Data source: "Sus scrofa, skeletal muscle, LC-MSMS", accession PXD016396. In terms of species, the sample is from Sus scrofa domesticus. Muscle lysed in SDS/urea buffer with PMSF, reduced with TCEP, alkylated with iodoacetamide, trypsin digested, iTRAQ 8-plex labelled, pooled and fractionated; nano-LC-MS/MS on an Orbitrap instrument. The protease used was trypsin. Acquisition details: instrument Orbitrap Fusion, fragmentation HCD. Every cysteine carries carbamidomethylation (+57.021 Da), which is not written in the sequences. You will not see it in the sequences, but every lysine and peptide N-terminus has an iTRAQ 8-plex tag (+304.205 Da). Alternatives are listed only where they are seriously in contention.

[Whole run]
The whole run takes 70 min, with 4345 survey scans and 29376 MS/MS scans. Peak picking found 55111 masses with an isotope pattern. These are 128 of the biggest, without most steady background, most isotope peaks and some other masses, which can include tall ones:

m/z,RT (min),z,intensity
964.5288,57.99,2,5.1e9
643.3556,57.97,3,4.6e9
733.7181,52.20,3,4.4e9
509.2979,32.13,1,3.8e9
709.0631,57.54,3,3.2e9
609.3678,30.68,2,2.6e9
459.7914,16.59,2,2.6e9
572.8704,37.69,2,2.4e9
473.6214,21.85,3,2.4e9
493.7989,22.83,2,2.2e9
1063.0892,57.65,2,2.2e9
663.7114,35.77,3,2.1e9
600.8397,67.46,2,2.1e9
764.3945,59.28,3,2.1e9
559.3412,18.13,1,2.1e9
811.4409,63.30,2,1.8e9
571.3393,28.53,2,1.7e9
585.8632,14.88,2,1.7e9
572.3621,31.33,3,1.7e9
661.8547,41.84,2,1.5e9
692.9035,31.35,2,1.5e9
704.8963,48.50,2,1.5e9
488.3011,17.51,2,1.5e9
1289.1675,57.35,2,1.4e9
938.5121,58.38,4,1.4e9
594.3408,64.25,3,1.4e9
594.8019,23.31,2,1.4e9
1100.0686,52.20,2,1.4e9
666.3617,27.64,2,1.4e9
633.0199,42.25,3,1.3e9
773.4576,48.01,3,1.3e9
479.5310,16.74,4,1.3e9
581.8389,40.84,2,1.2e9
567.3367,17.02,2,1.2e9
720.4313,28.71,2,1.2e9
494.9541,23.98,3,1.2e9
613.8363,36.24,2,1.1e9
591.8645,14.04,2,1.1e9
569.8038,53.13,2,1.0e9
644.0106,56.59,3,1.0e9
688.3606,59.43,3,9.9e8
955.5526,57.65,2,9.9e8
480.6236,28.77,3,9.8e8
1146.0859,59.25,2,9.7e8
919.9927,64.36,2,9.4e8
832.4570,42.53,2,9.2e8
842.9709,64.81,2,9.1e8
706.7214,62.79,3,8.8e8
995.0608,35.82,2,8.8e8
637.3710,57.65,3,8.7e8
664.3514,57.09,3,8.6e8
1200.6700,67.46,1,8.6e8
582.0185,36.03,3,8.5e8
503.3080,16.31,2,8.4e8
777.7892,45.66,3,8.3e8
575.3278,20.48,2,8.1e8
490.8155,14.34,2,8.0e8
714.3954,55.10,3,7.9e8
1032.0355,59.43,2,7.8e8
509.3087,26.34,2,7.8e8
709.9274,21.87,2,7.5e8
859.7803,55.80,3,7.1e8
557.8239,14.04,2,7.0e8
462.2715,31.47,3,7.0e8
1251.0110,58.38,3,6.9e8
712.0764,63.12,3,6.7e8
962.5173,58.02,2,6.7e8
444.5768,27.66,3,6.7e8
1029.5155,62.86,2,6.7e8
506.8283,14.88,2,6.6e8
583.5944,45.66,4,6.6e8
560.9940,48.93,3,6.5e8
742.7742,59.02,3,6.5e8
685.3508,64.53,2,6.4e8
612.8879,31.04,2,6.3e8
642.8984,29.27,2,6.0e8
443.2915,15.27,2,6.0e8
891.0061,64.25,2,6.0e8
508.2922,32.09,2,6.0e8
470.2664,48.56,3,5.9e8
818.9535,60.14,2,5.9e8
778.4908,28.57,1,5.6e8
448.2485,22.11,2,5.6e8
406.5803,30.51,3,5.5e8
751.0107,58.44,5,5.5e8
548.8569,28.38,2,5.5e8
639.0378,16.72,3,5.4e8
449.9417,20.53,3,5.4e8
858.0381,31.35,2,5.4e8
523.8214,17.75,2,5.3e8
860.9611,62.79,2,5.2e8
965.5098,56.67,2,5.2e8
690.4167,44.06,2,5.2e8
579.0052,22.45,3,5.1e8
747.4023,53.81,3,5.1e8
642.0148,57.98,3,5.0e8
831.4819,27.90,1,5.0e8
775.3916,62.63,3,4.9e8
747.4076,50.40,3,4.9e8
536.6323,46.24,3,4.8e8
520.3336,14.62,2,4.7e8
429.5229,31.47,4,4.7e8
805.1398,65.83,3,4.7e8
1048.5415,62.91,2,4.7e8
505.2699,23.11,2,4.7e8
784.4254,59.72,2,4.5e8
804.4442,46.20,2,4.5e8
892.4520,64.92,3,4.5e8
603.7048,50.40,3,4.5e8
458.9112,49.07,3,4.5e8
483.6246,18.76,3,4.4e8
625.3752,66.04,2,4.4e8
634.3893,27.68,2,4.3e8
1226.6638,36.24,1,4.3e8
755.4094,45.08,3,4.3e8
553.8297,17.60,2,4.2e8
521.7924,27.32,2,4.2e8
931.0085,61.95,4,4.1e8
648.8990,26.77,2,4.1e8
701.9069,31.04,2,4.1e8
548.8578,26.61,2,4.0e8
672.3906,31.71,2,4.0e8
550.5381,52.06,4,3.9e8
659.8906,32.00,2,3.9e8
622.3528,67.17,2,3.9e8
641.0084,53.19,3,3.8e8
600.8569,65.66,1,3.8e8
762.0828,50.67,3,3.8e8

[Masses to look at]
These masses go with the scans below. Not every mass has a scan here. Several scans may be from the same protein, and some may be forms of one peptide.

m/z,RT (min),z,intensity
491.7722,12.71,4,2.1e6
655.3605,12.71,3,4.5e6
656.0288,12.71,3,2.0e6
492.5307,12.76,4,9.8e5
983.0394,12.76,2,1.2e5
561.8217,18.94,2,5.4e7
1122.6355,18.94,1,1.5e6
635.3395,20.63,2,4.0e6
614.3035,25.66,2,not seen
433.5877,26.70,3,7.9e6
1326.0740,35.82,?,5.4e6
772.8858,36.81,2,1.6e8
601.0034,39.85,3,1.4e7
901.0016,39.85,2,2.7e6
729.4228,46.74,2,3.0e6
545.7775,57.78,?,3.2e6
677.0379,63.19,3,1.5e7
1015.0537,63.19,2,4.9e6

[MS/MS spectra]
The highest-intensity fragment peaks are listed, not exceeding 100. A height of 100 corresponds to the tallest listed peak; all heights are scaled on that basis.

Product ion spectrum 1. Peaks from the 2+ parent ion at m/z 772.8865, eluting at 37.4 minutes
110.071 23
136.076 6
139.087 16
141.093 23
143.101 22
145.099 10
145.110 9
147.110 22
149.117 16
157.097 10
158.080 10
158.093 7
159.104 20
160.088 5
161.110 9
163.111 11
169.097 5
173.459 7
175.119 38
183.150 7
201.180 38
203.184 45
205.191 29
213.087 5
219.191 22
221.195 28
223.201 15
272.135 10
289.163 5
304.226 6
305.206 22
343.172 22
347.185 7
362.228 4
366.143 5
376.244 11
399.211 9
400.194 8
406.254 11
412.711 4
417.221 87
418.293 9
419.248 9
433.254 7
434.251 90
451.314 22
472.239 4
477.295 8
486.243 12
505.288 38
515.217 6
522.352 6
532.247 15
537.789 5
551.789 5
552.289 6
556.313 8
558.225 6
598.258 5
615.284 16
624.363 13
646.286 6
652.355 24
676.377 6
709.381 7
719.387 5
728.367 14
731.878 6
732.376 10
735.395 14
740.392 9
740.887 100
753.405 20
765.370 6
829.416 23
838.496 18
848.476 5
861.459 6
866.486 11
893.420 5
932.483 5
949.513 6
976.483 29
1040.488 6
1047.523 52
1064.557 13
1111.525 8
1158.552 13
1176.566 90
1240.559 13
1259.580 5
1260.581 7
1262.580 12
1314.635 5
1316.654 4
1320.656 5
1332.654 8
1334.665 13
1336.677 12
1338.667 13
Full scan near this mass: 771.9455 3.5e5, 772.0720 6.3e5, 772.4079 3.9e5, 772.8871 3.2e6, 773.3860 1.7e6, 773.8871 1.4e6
Potential peptides:
  EAFTIM[Oxidation]DQNR [80%]
  EAFTLM[Oxidation]DQNR [20%]
Mass alone cannot separate the I and L versions.
Fragment matches (top candidate):
ion	m/z
y1-NH3	158.093
y1	175.119
y2-NH3	272.135
y2	289.163
y3-H2O	399.211
y3-NH3	400.194
a1	406.254
y3	417.221
b1	434.251
a2	477.295
b2	505.288
y4-NH3	515.217
y4	532.247
y5-CH4SO	615.284
a3	624.363
b3	652.355
y6-CH4SO	728.367
b4-H2O	735.395
parent-CH4SO 2+	740.887
b4	753.405
y7-CH4SO	829.416
a5	838.496
b5-H2O	848.476
b5	866.486
y7	893.420
y8-CH4SO	976.483
y8	1040.488
y9-CH4SO	1047.523
b7-CH4SO	1064.557
y9	1111.525

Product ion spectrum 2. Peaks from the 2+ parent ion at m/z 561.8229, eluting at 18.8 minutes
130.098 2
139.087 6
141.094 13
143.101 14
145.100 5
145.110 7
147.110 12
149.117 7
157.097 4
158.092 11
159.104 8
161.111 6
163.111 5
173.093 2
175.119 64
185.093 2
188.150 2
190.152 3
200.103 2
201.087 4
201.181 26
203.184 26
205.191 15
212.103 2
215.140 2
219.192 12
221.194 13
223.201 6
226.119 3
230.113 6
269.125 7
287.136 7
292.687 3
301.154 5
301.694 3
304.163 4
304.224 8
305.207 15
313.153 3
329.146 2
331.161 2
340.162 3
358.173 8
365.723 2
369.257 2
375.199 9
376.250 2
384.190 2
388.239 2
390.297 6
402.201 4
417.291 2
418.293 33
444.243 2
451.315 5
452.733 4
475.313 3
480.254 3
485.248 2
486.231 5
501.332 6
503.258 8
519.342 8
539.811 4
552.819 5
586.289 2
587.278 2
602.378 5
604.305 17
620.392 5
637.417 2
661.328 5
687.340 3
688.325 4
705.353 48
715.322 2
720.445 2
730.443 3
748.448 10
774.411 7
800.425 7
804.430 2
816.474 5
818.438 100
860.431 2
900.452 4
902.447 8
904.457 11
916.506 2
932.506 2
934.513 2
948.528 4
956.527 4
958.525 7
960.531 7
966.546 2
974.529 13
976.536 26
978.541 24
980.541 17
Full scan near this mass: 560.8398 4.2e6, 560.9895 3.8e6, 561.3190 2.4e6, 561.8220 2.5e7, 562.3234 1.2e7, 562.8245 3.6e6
Potential peptides:
  LTTQAER [99%]
Fragment matches:
ion	m/z
y1-NH3	158.092
y1	175.119
y2-NH3	287.136
y2	304.163
internal TTQ-H2O	313.153
internal QAE	329.146
internal TTQ	331.161
y3-NH3	358.173
y3	375.199
a1	390.297
internal TTQA	402.201
b1	418.293
y4-H2O	485.248
y4-NH3	486.231
b2-H2O	501.332
y4	503.258
b2	519.342
parent-H2O 2+	552.819
y5-H2O	586.289
y5-NH3	587.278
b3-H2O	602.378
y5	604.305
b3	620.392
y6-H2O	687.340
y6-NH3	688.325
y6	705.353
b4-H2O	730.443
b4	748.448
b6	948.528

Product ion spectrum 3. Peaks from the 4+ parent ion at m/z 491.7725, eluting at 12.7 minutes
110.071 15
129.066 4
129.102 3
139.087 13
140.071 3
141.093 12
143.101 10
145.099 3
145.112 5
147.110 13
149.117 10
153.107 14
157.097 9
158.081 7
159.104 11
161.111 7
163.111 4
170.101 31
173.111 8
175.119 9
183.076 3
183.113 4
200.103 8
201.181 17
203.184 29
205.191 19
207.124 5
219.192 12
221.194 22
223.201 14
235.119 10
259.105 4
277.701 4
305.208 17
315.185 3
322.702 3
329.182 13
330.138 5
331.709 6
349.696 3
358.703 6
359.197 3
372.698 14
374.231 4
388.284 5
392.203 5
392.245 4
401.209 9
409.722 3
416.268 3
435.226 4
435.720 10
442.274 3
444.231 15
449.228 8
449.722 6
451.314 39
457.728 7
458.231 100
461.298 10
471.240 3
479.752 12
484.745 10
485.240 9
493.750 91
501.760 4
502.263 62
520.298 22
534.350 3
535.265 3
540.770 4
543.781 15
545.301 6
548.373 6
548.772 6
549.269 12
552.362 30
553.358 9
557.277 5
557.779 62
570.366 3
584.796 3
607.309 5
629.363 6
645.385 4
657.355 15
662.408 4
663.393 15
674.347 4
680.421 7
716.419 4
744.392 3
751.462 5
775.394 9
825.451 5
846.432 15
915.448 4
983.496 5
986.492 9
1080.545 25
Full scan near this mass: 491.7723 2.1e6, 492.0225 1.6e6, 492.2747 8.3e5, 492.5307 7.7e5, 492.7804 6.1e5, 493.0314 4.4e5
Potential peptides:
  SQHSGNAQVAQTK [99%]
Fragment matches:
ion	m/z
immonium H	110.071
internal AQ	200.103
b3 2+	329.182
internal SGNA	330.138
y3-H2O 2+	331.709
b4 2+	372.698
b5-H2O 2+	392.203
b1	392.245
b5 2+	401.209
b6-H2O 2+	449.228
b6-NH3 2+	449.722
y1	451.314
b6 2+	458.231
b7-H2O 2+	484.745
b7-NH3 2+	485.240
b7 2+	493.750
b2	520.298
y2-H2O	534.350
b8-H2O 2+	548.772
b8-NH3 2+	549.269
y2	552.362
b8 2+	557.779
b9 2+	607.309
a3	629.363
b3	657.355
y3-H2O	662.408
y3-NH3	663.393
y3	680.421
b4	744.392
y4	751.462
b6	915.448
b7	986.492

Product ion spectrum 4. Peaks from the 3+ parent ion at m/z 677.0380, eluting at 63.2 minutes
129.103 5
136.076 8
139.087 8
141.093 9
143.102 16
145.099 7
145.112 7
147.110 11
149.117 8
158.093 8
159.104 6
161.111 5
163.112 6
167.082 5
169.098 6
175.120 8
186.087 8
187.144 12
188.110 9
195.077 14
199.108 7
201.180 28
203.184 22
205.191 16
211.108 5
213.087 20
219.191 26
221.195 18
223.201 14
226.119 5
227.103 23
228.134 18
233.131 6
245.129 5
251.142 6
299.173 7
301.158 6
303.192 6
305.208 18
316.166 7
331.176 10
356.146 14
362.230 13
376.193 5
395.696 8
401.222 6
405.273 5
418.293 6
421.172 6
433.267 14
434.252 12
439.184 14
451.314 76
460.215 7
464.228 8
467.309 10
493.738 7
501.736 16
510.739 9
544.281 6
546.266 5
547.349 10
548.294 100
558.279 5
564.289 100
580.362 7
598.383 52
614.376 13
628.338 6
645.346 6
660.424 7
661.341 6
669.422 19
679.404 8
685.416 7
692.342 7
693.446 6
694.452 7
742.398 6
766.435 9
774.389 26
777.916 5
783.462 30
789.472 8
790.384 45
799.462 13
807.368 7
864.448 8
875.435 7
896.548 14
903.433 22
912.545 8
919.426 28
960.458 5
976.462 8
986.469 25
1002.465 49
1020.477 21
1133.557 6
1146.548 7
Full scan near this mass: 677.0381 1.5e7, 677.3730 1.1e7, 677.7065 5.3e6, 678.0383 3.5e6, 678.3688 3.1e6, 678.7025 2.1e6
Potential peptides:
  GADP[Oxidation]EETILNAFK [70%]
Fragment matches:
ion	m/z
b1	362.230
a2	405.273
b2	433.267
y1	451.314
b3	548.294
y2	598.383
b4	661.341
y3	669.422
y4-NH3	766.435
y4	783.462
b5	790.384
y5	896.548
b6	919.426
b7-H2O	1002.465
b7	1020.477
b8	1133.557

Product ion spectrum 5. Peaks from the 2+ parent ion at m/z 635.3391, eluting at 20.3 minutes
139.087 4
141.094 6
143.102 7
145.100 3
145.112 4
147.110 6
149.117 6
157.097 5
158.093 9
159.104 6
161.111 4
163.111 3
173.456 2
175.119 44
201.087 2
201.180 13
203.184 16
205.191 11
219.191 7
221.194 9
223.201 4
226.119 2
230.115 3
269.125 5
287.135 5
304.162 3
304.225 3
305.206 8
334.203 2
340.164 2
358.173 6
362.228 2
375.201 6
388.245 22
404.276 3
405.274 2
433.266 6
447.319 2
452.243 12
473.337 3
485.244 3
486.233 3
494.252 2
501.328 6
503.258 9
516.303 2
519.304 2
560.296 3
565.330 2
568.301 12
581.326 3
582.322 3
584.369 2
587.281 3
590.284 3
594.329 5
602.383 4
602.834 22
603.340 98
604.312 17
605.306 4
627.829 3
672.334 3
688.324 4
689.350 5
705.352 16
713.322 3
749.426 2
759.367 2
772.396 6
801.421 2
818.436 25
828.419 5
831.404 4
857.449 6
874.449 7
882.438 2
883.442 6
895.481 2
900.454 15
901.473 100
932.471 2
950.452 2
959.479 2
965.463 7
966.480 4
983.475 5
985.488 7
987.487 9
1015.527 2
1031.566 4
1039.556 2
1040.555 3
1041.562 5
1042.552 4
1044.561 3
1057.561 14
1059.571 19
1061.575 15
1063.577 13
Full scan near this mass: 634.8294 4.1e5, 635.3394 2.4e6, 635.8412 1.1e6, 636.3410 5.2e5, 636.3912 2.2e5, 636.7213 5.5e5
Against scan 2, this peptide measures about 147.03 Da heavier. Recurring here: that scan's y1, y2, y3, y4, y5 and y6. Shifted by that mass: scan 2's b1 to 565.330 (b2 here), b4 to 895.481 (b5 here).
Potential peptides:
  M[Oxidation]LTTQAER [99%]
Fragment matches:
ion	m/z
y1-NH3	158.093
y1	175.119
y2-NH3	287.135
y2	304.162
y3-NH3	358.173
y3	375.201
b1	452.243
y4-H2O	485.244
y4-NH3	486.233
y4	503.258
b2	565.330
y5-NH3	587.281
b3-CH4SO	602.383
parent-CH4SO 2+	603.340
y5	604.312
y6-NH3	688.324
y6	705.352
b4-H2O	749.426
y7-NH3	801.421
y7	818.436
b5	895.481
b7-CH4SO	1031.566

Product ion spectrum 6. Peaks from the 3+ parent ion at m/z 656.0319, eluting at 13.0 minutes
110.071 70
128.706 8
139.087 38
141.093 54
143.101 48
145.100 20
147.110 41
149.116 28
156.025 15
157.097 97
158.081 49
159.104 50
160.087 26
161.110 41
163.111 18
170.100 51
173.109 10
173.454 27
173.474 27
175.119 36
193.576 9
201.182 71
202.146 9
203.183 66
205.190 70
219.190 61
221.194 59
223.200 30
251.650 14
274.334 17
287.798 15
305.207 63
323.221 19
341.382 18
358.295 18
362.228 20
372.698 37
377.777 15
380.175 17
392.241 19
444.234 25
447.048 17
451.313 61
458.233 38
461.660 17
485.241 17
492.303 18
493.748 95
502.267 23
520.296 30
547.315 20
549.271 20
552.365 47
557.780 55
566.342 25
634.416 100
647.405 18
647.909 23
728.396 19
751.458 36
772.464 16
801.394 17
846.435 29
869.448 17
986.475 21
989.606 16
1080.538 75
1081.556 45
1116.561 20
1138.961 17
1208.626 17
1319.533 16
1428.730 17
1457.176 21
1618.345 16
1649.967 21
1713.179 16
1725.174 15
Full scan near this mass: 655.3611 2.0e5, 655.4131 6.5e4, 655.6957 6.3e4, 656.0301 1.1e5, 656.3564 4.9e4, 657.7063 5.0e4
Potential peptides:
  SQHSGNAQVAQTK with an M+2 precursor [99%]
Fragment matches:
ion	m/z
immonium H	110.071
b4 2+	372.698
b1	392.241
y1	451.313
b6 2+	458.233
b7-NH3 2+	485.241
a2	492.303
b7 2+	493.748
b2	520.296
b8-NH3 2+	549.271
y2	552.365
b8 2+	557.780
y4	751.458
b7	986.475

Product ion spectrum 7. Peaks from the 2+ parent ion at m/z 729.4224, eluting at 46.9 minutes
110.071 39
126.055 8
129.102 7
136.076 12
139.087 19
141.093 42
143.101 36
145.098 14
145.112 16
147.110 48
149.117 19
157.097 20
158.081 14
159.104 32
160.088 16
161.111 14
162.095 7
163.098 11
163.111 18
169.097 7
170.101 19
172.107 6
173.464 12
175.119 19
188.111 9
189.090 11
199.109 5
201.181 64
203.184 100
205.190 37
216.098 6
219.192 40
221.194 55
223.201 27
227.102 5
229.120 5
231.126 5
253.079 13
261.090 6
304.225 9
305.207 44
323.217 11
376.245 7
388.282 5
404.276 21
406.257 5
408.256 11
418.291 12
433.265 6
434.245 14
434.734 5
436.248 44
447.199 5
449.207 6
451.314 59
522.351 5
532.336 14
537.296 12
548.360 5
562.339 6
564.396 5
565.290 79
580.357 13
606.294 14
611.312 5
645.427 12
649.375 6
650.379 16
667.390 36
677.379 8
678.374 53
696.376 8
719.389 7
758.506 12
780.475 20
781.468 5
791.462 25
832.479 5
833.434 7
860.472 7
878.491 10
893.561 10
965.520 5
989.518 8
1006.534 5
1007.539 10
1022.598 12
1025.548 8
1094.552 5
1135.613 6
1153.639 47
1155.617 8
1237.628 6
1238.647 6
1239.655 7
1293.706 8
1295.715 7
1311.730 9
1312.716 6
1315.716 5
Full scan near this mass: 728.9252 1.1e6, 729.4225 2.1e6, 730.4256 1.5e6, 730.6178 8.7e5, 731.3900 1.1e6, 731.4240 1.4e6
Potential peptides:
  MELLSEK [65%]
  MELLESK [10%]
The peaks leave doubt about the order of one residue pair.
Fragment matches (top candidate):
ion	m/z
a1	408.256
b1	436.248
y1	451.314
a2	537.296
y2-H2O	562.339
b2	565.290
y2	580.357
y3-H2O	649.375
a3	650.379
y3	667.390
b3	678.374
y4	780.475
b4	791.462
b5-H2O	860.472
b5	878.491
y5	893.561
b6-H2O	989.518
b6	1007.539
y6	1022.598

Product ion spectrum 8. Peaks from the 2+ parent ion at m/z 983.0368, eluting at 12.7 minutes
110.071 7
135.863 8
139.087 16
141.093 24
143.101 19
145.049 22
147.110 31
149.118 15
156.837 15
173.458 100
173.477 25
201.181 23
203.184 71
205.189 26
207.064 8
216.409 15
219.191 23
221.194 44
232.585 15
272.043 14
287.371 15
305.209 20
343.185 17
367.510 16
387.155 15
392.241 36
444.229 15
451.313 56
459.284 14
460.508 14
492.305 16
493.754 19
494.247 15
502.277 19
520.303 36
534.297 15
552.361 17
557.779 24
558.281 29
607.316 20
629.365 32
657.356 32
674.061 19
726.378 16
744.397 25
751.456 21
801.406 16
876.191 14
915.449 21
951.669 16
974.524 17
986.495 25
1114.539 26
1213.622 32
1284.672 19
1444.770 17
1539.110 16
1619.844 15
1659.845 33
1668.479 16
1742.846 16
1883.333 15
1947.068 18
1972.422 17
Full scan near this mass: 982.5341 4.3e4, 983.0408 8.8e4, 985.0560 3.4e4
Potential peptides:
  SQHSGNAQVAQTK with an M+1 precursor [99%]
Fragment matches:
ion	m/z
immonium H	110.071
tag ion	305.209
b1	392.241
y1	451.313
a2	492.305
b7 2+	493.754
b2	520.303
y2	552.361
b8 2+	557.779
b8 2+ isotope	558.281
b9 2+	607.316
a3	629.365
b3	657.356
b4-H2O	726.378
b4	744.397
y4	751.456
b5	801.406
b6	915.449
b7	986.495
b8	1114.539
b9	1213.622
b10	1284.672
y11	1444.770

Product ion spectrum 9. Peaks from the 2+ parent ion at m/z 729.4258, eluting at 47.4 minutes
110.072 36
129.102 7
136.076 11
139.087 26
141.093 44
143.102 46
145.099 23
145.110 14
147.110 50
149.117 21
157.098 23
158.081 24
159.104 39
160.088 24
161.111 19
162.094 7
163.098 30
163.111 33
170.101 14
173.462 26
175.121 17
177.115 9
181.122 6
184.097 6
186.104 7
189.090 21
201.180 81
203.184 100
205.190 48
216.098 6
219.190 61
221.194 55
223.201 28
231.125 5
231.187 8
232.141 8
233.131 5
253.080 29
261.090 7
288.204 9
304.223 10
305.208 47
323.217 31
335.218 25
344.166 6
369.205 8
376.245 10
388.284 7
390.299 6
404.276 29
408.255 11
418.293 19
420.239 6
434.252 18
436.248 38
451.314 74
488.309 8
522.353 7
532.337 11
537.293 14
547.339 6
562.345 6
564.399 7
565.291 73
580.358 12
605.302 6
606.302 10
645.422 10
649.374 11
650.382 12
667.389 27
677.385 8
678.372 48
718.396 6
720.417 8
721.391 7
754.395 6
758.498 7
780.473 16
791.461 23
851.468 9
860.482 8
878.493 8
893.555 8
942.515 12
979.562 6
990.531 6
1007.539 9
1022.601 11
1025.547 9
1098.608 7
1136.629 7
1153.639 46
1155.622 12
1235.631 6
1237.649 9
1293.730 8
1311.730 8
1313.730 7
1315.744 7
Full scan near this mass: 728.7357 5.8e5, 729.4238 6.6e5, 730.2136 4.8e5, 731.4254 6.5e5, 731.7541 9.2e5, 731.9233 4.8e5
Potential peptides:
  MELLSEK [70%]
Fragment matches:
ion	m/z
a1	408.255
b1	436.248
y1	451.314
a2	537.293
y2-H2O	562.345
b2	565.291
y2	580.358
y3-H2O	649.374
a3	650.382
y3	667.389
b3	678.372
parent-H2O 2+	720.417
y4	780.473
b4	791.461
b5-H2O	860.482
b5	878.493
y5	893.555
b6	1007.539
y6	1022.601

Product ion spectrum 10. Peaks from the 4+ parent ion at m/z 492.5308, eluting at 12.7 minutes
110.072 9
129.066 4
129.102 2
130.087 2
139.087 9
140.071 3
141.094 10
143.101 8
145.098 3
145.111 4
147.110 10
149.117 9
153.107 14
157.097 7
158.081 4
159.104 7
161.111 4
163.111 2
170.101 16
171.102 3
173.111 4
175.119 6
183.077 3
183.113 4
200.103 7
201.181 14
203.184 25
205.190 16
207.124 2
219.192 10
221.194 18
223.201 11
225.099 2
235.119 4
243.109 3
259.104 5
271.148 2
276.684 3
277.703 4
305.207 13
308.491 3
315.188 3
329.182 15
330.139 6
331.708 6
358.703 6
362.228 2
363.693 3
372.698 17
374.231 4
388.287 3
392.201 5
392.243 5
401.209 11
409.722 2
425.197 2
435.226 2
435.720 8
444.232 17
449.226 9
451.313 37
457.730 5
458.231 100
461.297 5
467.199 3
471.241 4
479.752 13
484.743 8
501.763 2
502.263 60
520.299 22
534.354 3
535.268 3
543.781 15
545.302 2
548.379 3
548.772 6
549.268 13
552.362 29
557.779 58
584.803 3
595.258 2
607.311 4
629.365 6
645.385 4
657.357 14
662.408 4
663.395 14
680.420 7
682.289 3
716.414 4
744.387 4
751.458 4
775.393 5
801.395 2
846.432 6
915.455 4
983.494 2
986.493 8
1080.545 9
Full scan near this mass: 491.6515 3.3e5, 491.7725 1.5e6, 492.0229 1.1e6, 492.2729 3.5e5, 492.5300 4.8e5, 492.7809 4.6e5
Potential peptides:
  SQHSGNAQVAQTK with an M+3 precursor [90%]
Fragment matches:
ion	m/z
immonium H	110.072
internal AQ	200.103
internal HS	225.099
internal GNA	243.109
internal SGN	259.104
y2 2+	276.684
b3 2+	329.182
internal SGNA	330.139
y3-H2O 2+	331.708
b4-H2O 2+	363.693
b4 2+	372.698
b5-H2O 2+	392.201
b1	392.243
b5 2+	401.209
b6-H2O 2+	449.226
y1	451.313
b6 2+	458.231
b7-H2O 2+	484.743
b2	520.299
y2-H2O	534.354
b8-H2O 2+	548.772
b8-NH3 2+	549.268
y2	552.362
b8 2+	557.779
b9 2+	607.311
a3	629.365
b3	657.357
y3-H2O	662.408
y3-NH3	663.395
y3	680.420
b4	744.387
y4	751.458
b6	915.455
b7	986.493

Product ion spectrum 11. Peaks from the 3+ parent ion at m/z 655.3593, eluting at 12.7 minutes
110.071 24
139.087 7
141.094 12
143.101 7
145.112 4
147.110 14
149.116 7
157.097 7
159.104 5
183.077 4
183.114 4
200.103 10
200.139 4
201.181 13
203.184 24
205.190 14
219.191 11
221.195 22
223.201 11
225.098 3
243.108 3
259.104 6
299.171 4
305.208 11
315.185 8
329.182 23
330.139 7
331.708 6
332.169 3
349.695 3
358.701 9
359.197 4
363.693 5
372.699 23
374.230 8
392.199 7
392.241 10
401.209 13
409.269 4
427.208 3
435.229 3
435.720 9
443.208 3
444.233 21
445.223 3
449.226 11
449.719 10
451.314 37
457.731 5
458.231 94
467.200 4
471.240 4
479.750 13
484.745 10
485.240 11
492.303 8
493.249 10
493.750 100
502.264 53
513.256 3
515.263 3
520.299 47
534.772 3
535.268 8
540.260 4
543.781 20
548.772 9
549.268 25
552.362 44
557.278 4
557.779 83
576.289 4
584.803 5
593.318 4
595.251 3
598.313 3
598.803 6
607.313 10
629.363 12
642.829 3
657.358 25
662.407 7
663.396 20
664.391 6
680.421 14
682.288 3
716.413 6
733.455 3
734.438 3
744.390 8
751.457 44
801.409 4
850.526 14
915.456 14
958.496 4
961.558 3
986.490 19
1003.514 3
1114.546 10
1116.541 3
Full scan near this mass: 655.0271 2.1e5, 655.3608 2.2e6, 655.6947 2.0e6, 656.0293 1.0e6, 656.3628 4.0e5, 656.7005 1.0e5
The same neutral mass as scan 3, in a different charge state and at about the same time. The peaks in common include scan 3's b7, b7 2+, b8 2+, b9 2+, y1, y2, y3 and y4.
Potential peptides:
  SQHSGNAQVAQTK [99%]
Fragment matches:
ion	m/z
immonium H	110.071
internal AQ	200.103
internal HS	225.098
internal GNA	243.108
internal SGN	259.104
internal AQV	299.171
b3 2+	329.182
internal SGNA	330.139
y3-H2O 2+	331.708
b4-H2O 2+	363.693
b4 2+	372.699
b1	392.241
b5 2+	401.209
b6-H2O 2+	449.226
b6-NH3 2+	449.719
y1	451.314
b6 2+	458.231
b7-H2O 2+	484.745
b7-NH3 2+	485.240
a2	492.303
b7 2+	493.750
b2	520.299
b8-H2O 2+	548.772
b8-NH3 2+	549.268
y2	552.362
b8 2+	557.779
b9-NH3 2+	598.803
b9 2+	607.313
a3	629.363
b10 2+	642.829
b3	657.358
y3-H2O	662.407
y3-NH3	663.396
y3	680.421
y4-NH3	734.438
b4	744.390
y4	751.457
b5	801.409
y5	850.526
b6	915.456
a7	958.496
y6-NH3	961.558
b7	986.490
b8	1114.546

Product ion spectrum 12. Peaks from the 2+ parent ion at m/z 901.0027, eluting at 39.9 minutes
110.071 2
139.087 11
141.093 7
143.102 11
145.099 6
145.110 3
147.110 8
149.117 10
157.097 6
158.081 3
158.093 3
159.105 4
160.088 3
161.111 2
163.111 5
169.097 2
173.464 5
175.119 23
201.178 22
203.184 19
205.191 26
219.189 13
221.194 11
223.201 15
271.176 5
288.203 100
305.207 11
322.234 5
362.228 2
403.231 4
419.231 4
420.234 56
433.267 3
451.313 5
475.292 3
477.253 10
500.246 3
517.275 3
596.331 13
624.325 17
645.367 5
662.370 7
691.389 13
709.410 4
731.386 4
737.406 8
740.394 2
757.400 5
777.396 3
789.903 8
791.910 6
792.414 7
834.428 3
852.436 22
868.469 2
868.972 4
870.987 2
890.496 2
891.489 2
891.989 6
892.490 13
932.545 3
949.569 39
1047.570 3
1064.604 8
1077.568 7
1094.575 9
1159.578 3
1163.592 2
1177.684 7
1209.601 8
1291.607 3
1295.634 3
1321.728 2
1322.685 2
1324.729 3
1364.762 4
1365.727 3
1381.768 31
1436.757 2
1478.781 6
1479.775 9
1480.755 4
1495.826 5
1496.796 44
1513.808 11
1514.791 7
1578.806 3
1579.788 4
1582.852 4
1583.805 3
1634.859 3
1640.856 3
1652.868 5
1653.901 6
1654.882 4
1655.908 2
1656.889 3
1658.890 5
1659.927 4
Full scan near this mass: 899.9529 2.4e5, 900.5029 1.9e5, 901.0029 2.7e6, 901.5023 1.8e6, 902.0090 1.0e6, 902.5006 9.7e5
Potential peptides:
  DGFIDKNDLR [99%]
Fragment matches:
ion	m/z
y1-NH3	158.093
y1	175.119
y2-NH3	271.176
y2	288.203
y3	403.231
b1	420.234
y5 2+	475.292
b2	477.253
y4-NH3	500.246
y4	517.275
a3	596.331
b3	624.325
internal DKN	662.370
y9 2+	691.389
b4	737.406
b8 2+	757.400
internal DKND	777.396
b5-H2O	834.428
b5	852.436
parent-H2O 2+	891.989
parent-NH3 2+	892.490
y5-NH3	932.545
y5	949.569
y6-NH3	1047.570
y6	1064.604
y7	1177.684
y8	1324.729
y9-NH3	1364.762
y9	1381.768
b8-H2O	1495.826
b8-NH3	1496.796
b8	1513.808

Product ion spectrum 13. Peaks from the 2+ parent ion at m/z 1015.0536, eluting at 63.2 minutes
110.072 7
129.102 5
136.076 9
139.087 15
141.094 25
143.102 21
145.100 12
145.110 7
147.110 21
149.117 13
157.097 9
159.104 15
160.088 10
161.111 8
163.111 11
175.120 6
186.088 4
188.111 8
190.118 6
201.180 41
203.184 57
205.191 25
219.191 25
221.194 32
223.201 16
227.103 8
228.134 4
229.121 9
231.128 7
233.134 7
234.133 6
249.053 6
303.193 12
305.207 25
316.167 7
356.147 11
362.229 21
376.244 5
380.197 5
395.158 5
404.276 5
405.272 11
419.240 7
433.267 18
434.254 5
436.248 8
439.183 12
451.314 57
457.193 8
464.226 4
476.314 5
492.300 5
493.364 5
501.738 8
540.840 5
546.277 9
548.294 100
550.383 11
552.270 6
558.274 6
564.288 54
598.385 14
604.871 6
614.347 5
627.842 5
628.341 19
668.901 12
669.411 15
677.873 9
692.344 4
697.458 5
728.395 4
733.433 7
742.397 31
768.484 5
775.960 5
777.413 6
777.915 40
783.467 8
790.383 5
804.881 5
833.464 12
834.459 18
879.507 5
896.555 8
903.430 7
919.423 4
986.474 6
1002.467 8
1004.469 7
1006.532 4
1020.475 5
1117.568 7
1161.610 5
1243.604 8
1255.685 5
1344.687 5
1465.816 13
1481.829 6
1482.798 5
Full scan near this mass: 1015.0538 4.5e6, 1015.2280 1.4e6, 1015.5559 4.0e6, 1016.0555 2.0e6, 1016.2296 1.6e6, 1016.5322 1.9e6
Potential peptides:
  GADP[Oxidation]EETILNAFK [60%]
Fragment matches:
ion	m/z
b1	362.229
a2	405.272
b2	433.267
y1	451.314
b3	548.294
y2	598.385
y3	669.411
y4	783.467
b5	790.383
y12 2+	834.459
y5-NH3	879.507
y5	896.555
b6	919.423
b7-H2O	1002.467
parent-NH3 2+	1006.532
b7	1020.475
y10	1481.829

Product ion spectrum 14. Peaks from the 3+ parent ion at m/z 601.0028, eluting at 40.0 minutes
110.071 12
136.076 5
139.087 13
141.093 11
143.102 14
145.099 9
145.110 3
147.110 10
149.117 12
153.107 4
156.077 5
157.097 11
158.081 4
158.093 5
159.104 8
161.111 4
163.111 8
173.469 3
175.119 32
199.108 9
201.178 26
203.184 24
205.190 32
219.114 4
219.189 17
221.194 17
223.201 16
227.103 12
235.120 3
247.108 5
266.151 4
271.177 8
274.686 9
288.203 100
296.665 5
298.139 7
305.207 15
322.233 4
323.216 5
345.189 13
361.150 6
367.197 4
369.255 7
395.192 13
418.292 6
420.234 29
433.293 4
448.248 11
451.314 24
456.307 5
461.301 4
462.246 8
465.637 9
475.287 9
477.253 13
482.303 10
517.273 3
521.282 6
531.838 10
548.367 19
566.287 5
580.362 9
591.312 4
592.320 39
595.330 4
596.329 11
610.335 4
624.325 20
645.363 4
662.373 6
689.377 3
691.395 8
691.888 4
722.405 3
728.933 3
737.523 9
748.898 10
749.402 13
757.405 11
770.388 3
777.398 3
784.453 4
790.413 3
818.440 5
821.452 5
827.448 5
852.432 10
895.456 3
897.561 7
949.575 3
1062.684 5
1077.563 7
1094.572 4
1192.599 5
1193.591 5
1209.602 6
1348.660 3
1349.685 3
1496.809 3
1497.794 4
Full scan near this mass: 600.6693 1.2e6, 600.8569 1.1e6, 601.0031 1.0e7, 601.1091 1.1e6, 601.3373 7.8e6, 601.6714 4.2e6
Same neutral mass as scan 12, at another charge and at about the same time. The peaks in common include that scan's b5, b8 2+, y1, y2, y4, y5, y5 2+ and y9 2+.
Potential peptides:
  DGFIDKNDLR [99%]
Fragment matches:
ion	m/z
y1-NH3	158.093
y1	175.119
y2-NH3	271.177
y2	288.203
b1	420.234
y5 2+	475.287
b2	477.253
y4	517.273
parent-NH3 3+	595.330
a3	596.329
b3	624.325
internal DKN	662.373
y9 2+	691.395
b8-NH3 2+	748.898
b8-NH3 2+ isotope	749.402
b8 2+	757.405
internal DKND	777.398
b5	852.432
y5	949.575
b8-NH3	1496.809

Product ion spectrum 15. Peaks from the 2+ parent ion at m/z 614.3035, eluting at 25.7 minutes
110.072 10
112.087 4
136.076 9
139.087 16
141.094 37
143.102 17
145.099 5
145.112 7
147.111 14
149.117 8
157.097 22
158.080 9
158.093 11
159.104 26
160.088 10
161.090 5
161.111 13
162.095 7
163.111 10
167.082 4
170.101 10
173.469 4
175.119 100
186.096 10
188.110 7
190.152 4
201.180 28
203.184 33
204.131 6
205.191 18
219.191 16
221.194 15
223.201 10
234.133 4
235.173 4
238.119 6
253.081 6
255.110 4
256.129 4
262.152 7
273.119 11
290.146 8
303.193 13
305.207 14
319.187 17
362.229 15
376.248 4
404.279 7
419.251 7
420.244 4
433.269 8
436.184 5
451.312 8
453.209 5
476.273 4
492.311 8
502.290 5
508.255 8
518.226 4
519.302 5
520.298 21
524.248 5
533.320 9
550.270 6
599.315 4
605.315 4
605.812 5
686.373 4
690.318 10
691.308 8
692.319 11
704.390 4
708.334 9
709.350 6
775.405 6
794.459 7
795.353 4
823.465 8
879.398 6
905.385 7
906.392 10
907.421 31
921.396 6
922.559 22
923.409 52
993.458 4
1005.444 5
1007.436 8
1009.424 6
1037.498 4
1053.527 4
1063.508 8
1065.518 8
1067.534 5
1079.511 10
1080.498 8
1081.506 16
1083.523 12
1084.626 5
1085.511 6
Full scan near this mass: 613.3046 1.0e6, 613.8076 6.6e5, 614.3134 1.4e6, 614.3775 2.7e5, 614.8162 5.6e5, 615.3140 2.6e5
Potential peptides:
  QMNPYDR [98%]
Fragment matches:
ion	m/z
immonium R-NH3	112.087
immonium Y	136.076
y1-NH3	158.093
y1	175.119
y2-NH3	273.119
y2	290.146
b1	433.269
y3-NH3	436.184
y3	453.209
y4	550.270
b4	775.405
y6	795.353

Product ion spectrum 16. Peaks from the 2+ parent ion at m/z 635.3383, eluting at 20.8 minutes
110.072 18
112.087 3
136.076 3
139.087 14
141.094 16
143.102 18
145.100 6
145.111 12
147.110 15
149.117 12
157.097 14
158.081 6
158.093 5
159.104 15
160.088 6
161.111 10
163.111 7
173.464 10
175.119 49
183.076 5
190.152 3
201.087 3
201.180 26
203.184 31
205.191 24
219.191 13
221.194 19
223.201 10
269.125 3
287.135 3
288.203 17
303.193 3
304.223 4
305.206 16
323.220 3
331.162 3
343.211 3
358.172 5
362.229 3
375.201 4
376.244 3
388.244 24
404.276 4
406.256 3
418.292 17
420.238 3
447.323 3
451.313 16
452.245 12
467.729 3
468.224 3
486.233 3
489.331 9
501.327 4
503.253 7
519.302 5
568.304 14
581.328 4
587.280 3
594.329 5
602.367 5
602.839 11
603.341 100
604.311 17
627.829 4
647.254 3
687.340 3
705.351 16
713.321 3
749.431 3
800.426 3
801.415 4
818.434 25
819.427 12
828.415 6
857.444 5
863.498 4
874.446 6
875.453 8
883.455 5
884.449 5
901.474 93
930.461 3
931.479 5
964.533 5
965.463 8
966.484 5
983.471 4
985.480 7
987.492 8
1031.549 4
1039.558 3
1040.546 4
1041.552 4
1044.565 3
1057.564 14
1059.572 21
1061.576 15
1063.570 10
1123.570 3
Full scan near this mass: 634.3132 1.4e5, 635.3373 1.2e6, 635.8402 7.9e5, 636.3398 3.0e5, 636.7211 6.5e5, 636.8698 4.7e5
Same precursor as scan 5 and at about the same time. The peaks in common include that scan's b1, y1, y3, y4, y5, y6 and y7.
Potential peptides:
  M[Oxidation]LTTQAER [99%]
Fragment matches:
ion	m/z
immonium R-NH3	112.087
y1-NH3	158.093
y1	175.119
y2-NH3	287.135
y3-NH3	358.172
y3	375.201
b1	452.245
y4-NH3	486.233
y4	503.253
y5-NH3	587.280
parent-CH4SO 2+	603.341
y5	604.311
y6-H2O	687.340
y6	705.351
b4-H2O	749.431
y7-H2O	800.426
y7-NH3	801.415
y7	818.434

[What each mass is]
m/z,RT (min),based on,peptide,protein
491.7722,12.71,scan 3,SQHSGNAQVAQTK,DDX1
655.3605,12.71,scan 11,SQHSGNAQVAQTK,DDX1
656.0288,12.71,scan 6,SQHSGNAQVAQTK with an M+2 precursor,DDX1
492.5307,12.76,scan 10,SQHSGNAQVAQTK with an M+3 precursor,DDX1
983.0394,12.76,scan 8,SQHSGNAQVAQTK with an M+1 precursor,DDX1
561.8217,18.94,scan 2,LTTQAER,MYL2
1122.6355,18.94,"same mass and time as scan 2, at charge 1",LTTQAER,MYL2
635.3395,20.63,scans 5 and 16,M[Oxidation]LTTQAER,MYL2
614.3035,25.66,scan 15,QMNPYDR,DDX1
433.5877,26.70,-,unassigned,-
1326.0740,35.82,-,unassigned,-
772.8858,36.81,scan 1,EAFTIM[Oxidation]DQNR (I or L uncertain),MYL2
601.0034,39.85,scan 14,DGFIDKNDLR,MYL2
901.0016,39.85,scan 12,DGFIDKNDLR,MYL2
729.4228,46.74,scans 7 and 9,MELLSEK (uncertain),-
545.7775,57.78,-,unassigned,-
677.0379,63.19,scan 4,GADP[Oxidation]EETILNAFK (uncertain),"MYL2, if the peptide is right"
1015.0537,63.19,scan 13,GADP[Oxidation]EETILNAFK (uncertain),"MYL2, if the peptide is right"

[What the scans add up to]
- Scans 1, 2, 5, 12, 14 and 16: 4 peptides of MYL2 (MYL2, Q8MHY0). These scans cover residues 31-50 and 122-129 of its 166 residues. Scans 4 and 13 may belong here too.
- Scans 3, 6, 8, 10, 11 and 15: 2 peptides of ATP-dependent RNA helicase (DDX1, A0A8W4FQC1). These scans cover residues 138-144 and 315-327 of its 787 residues.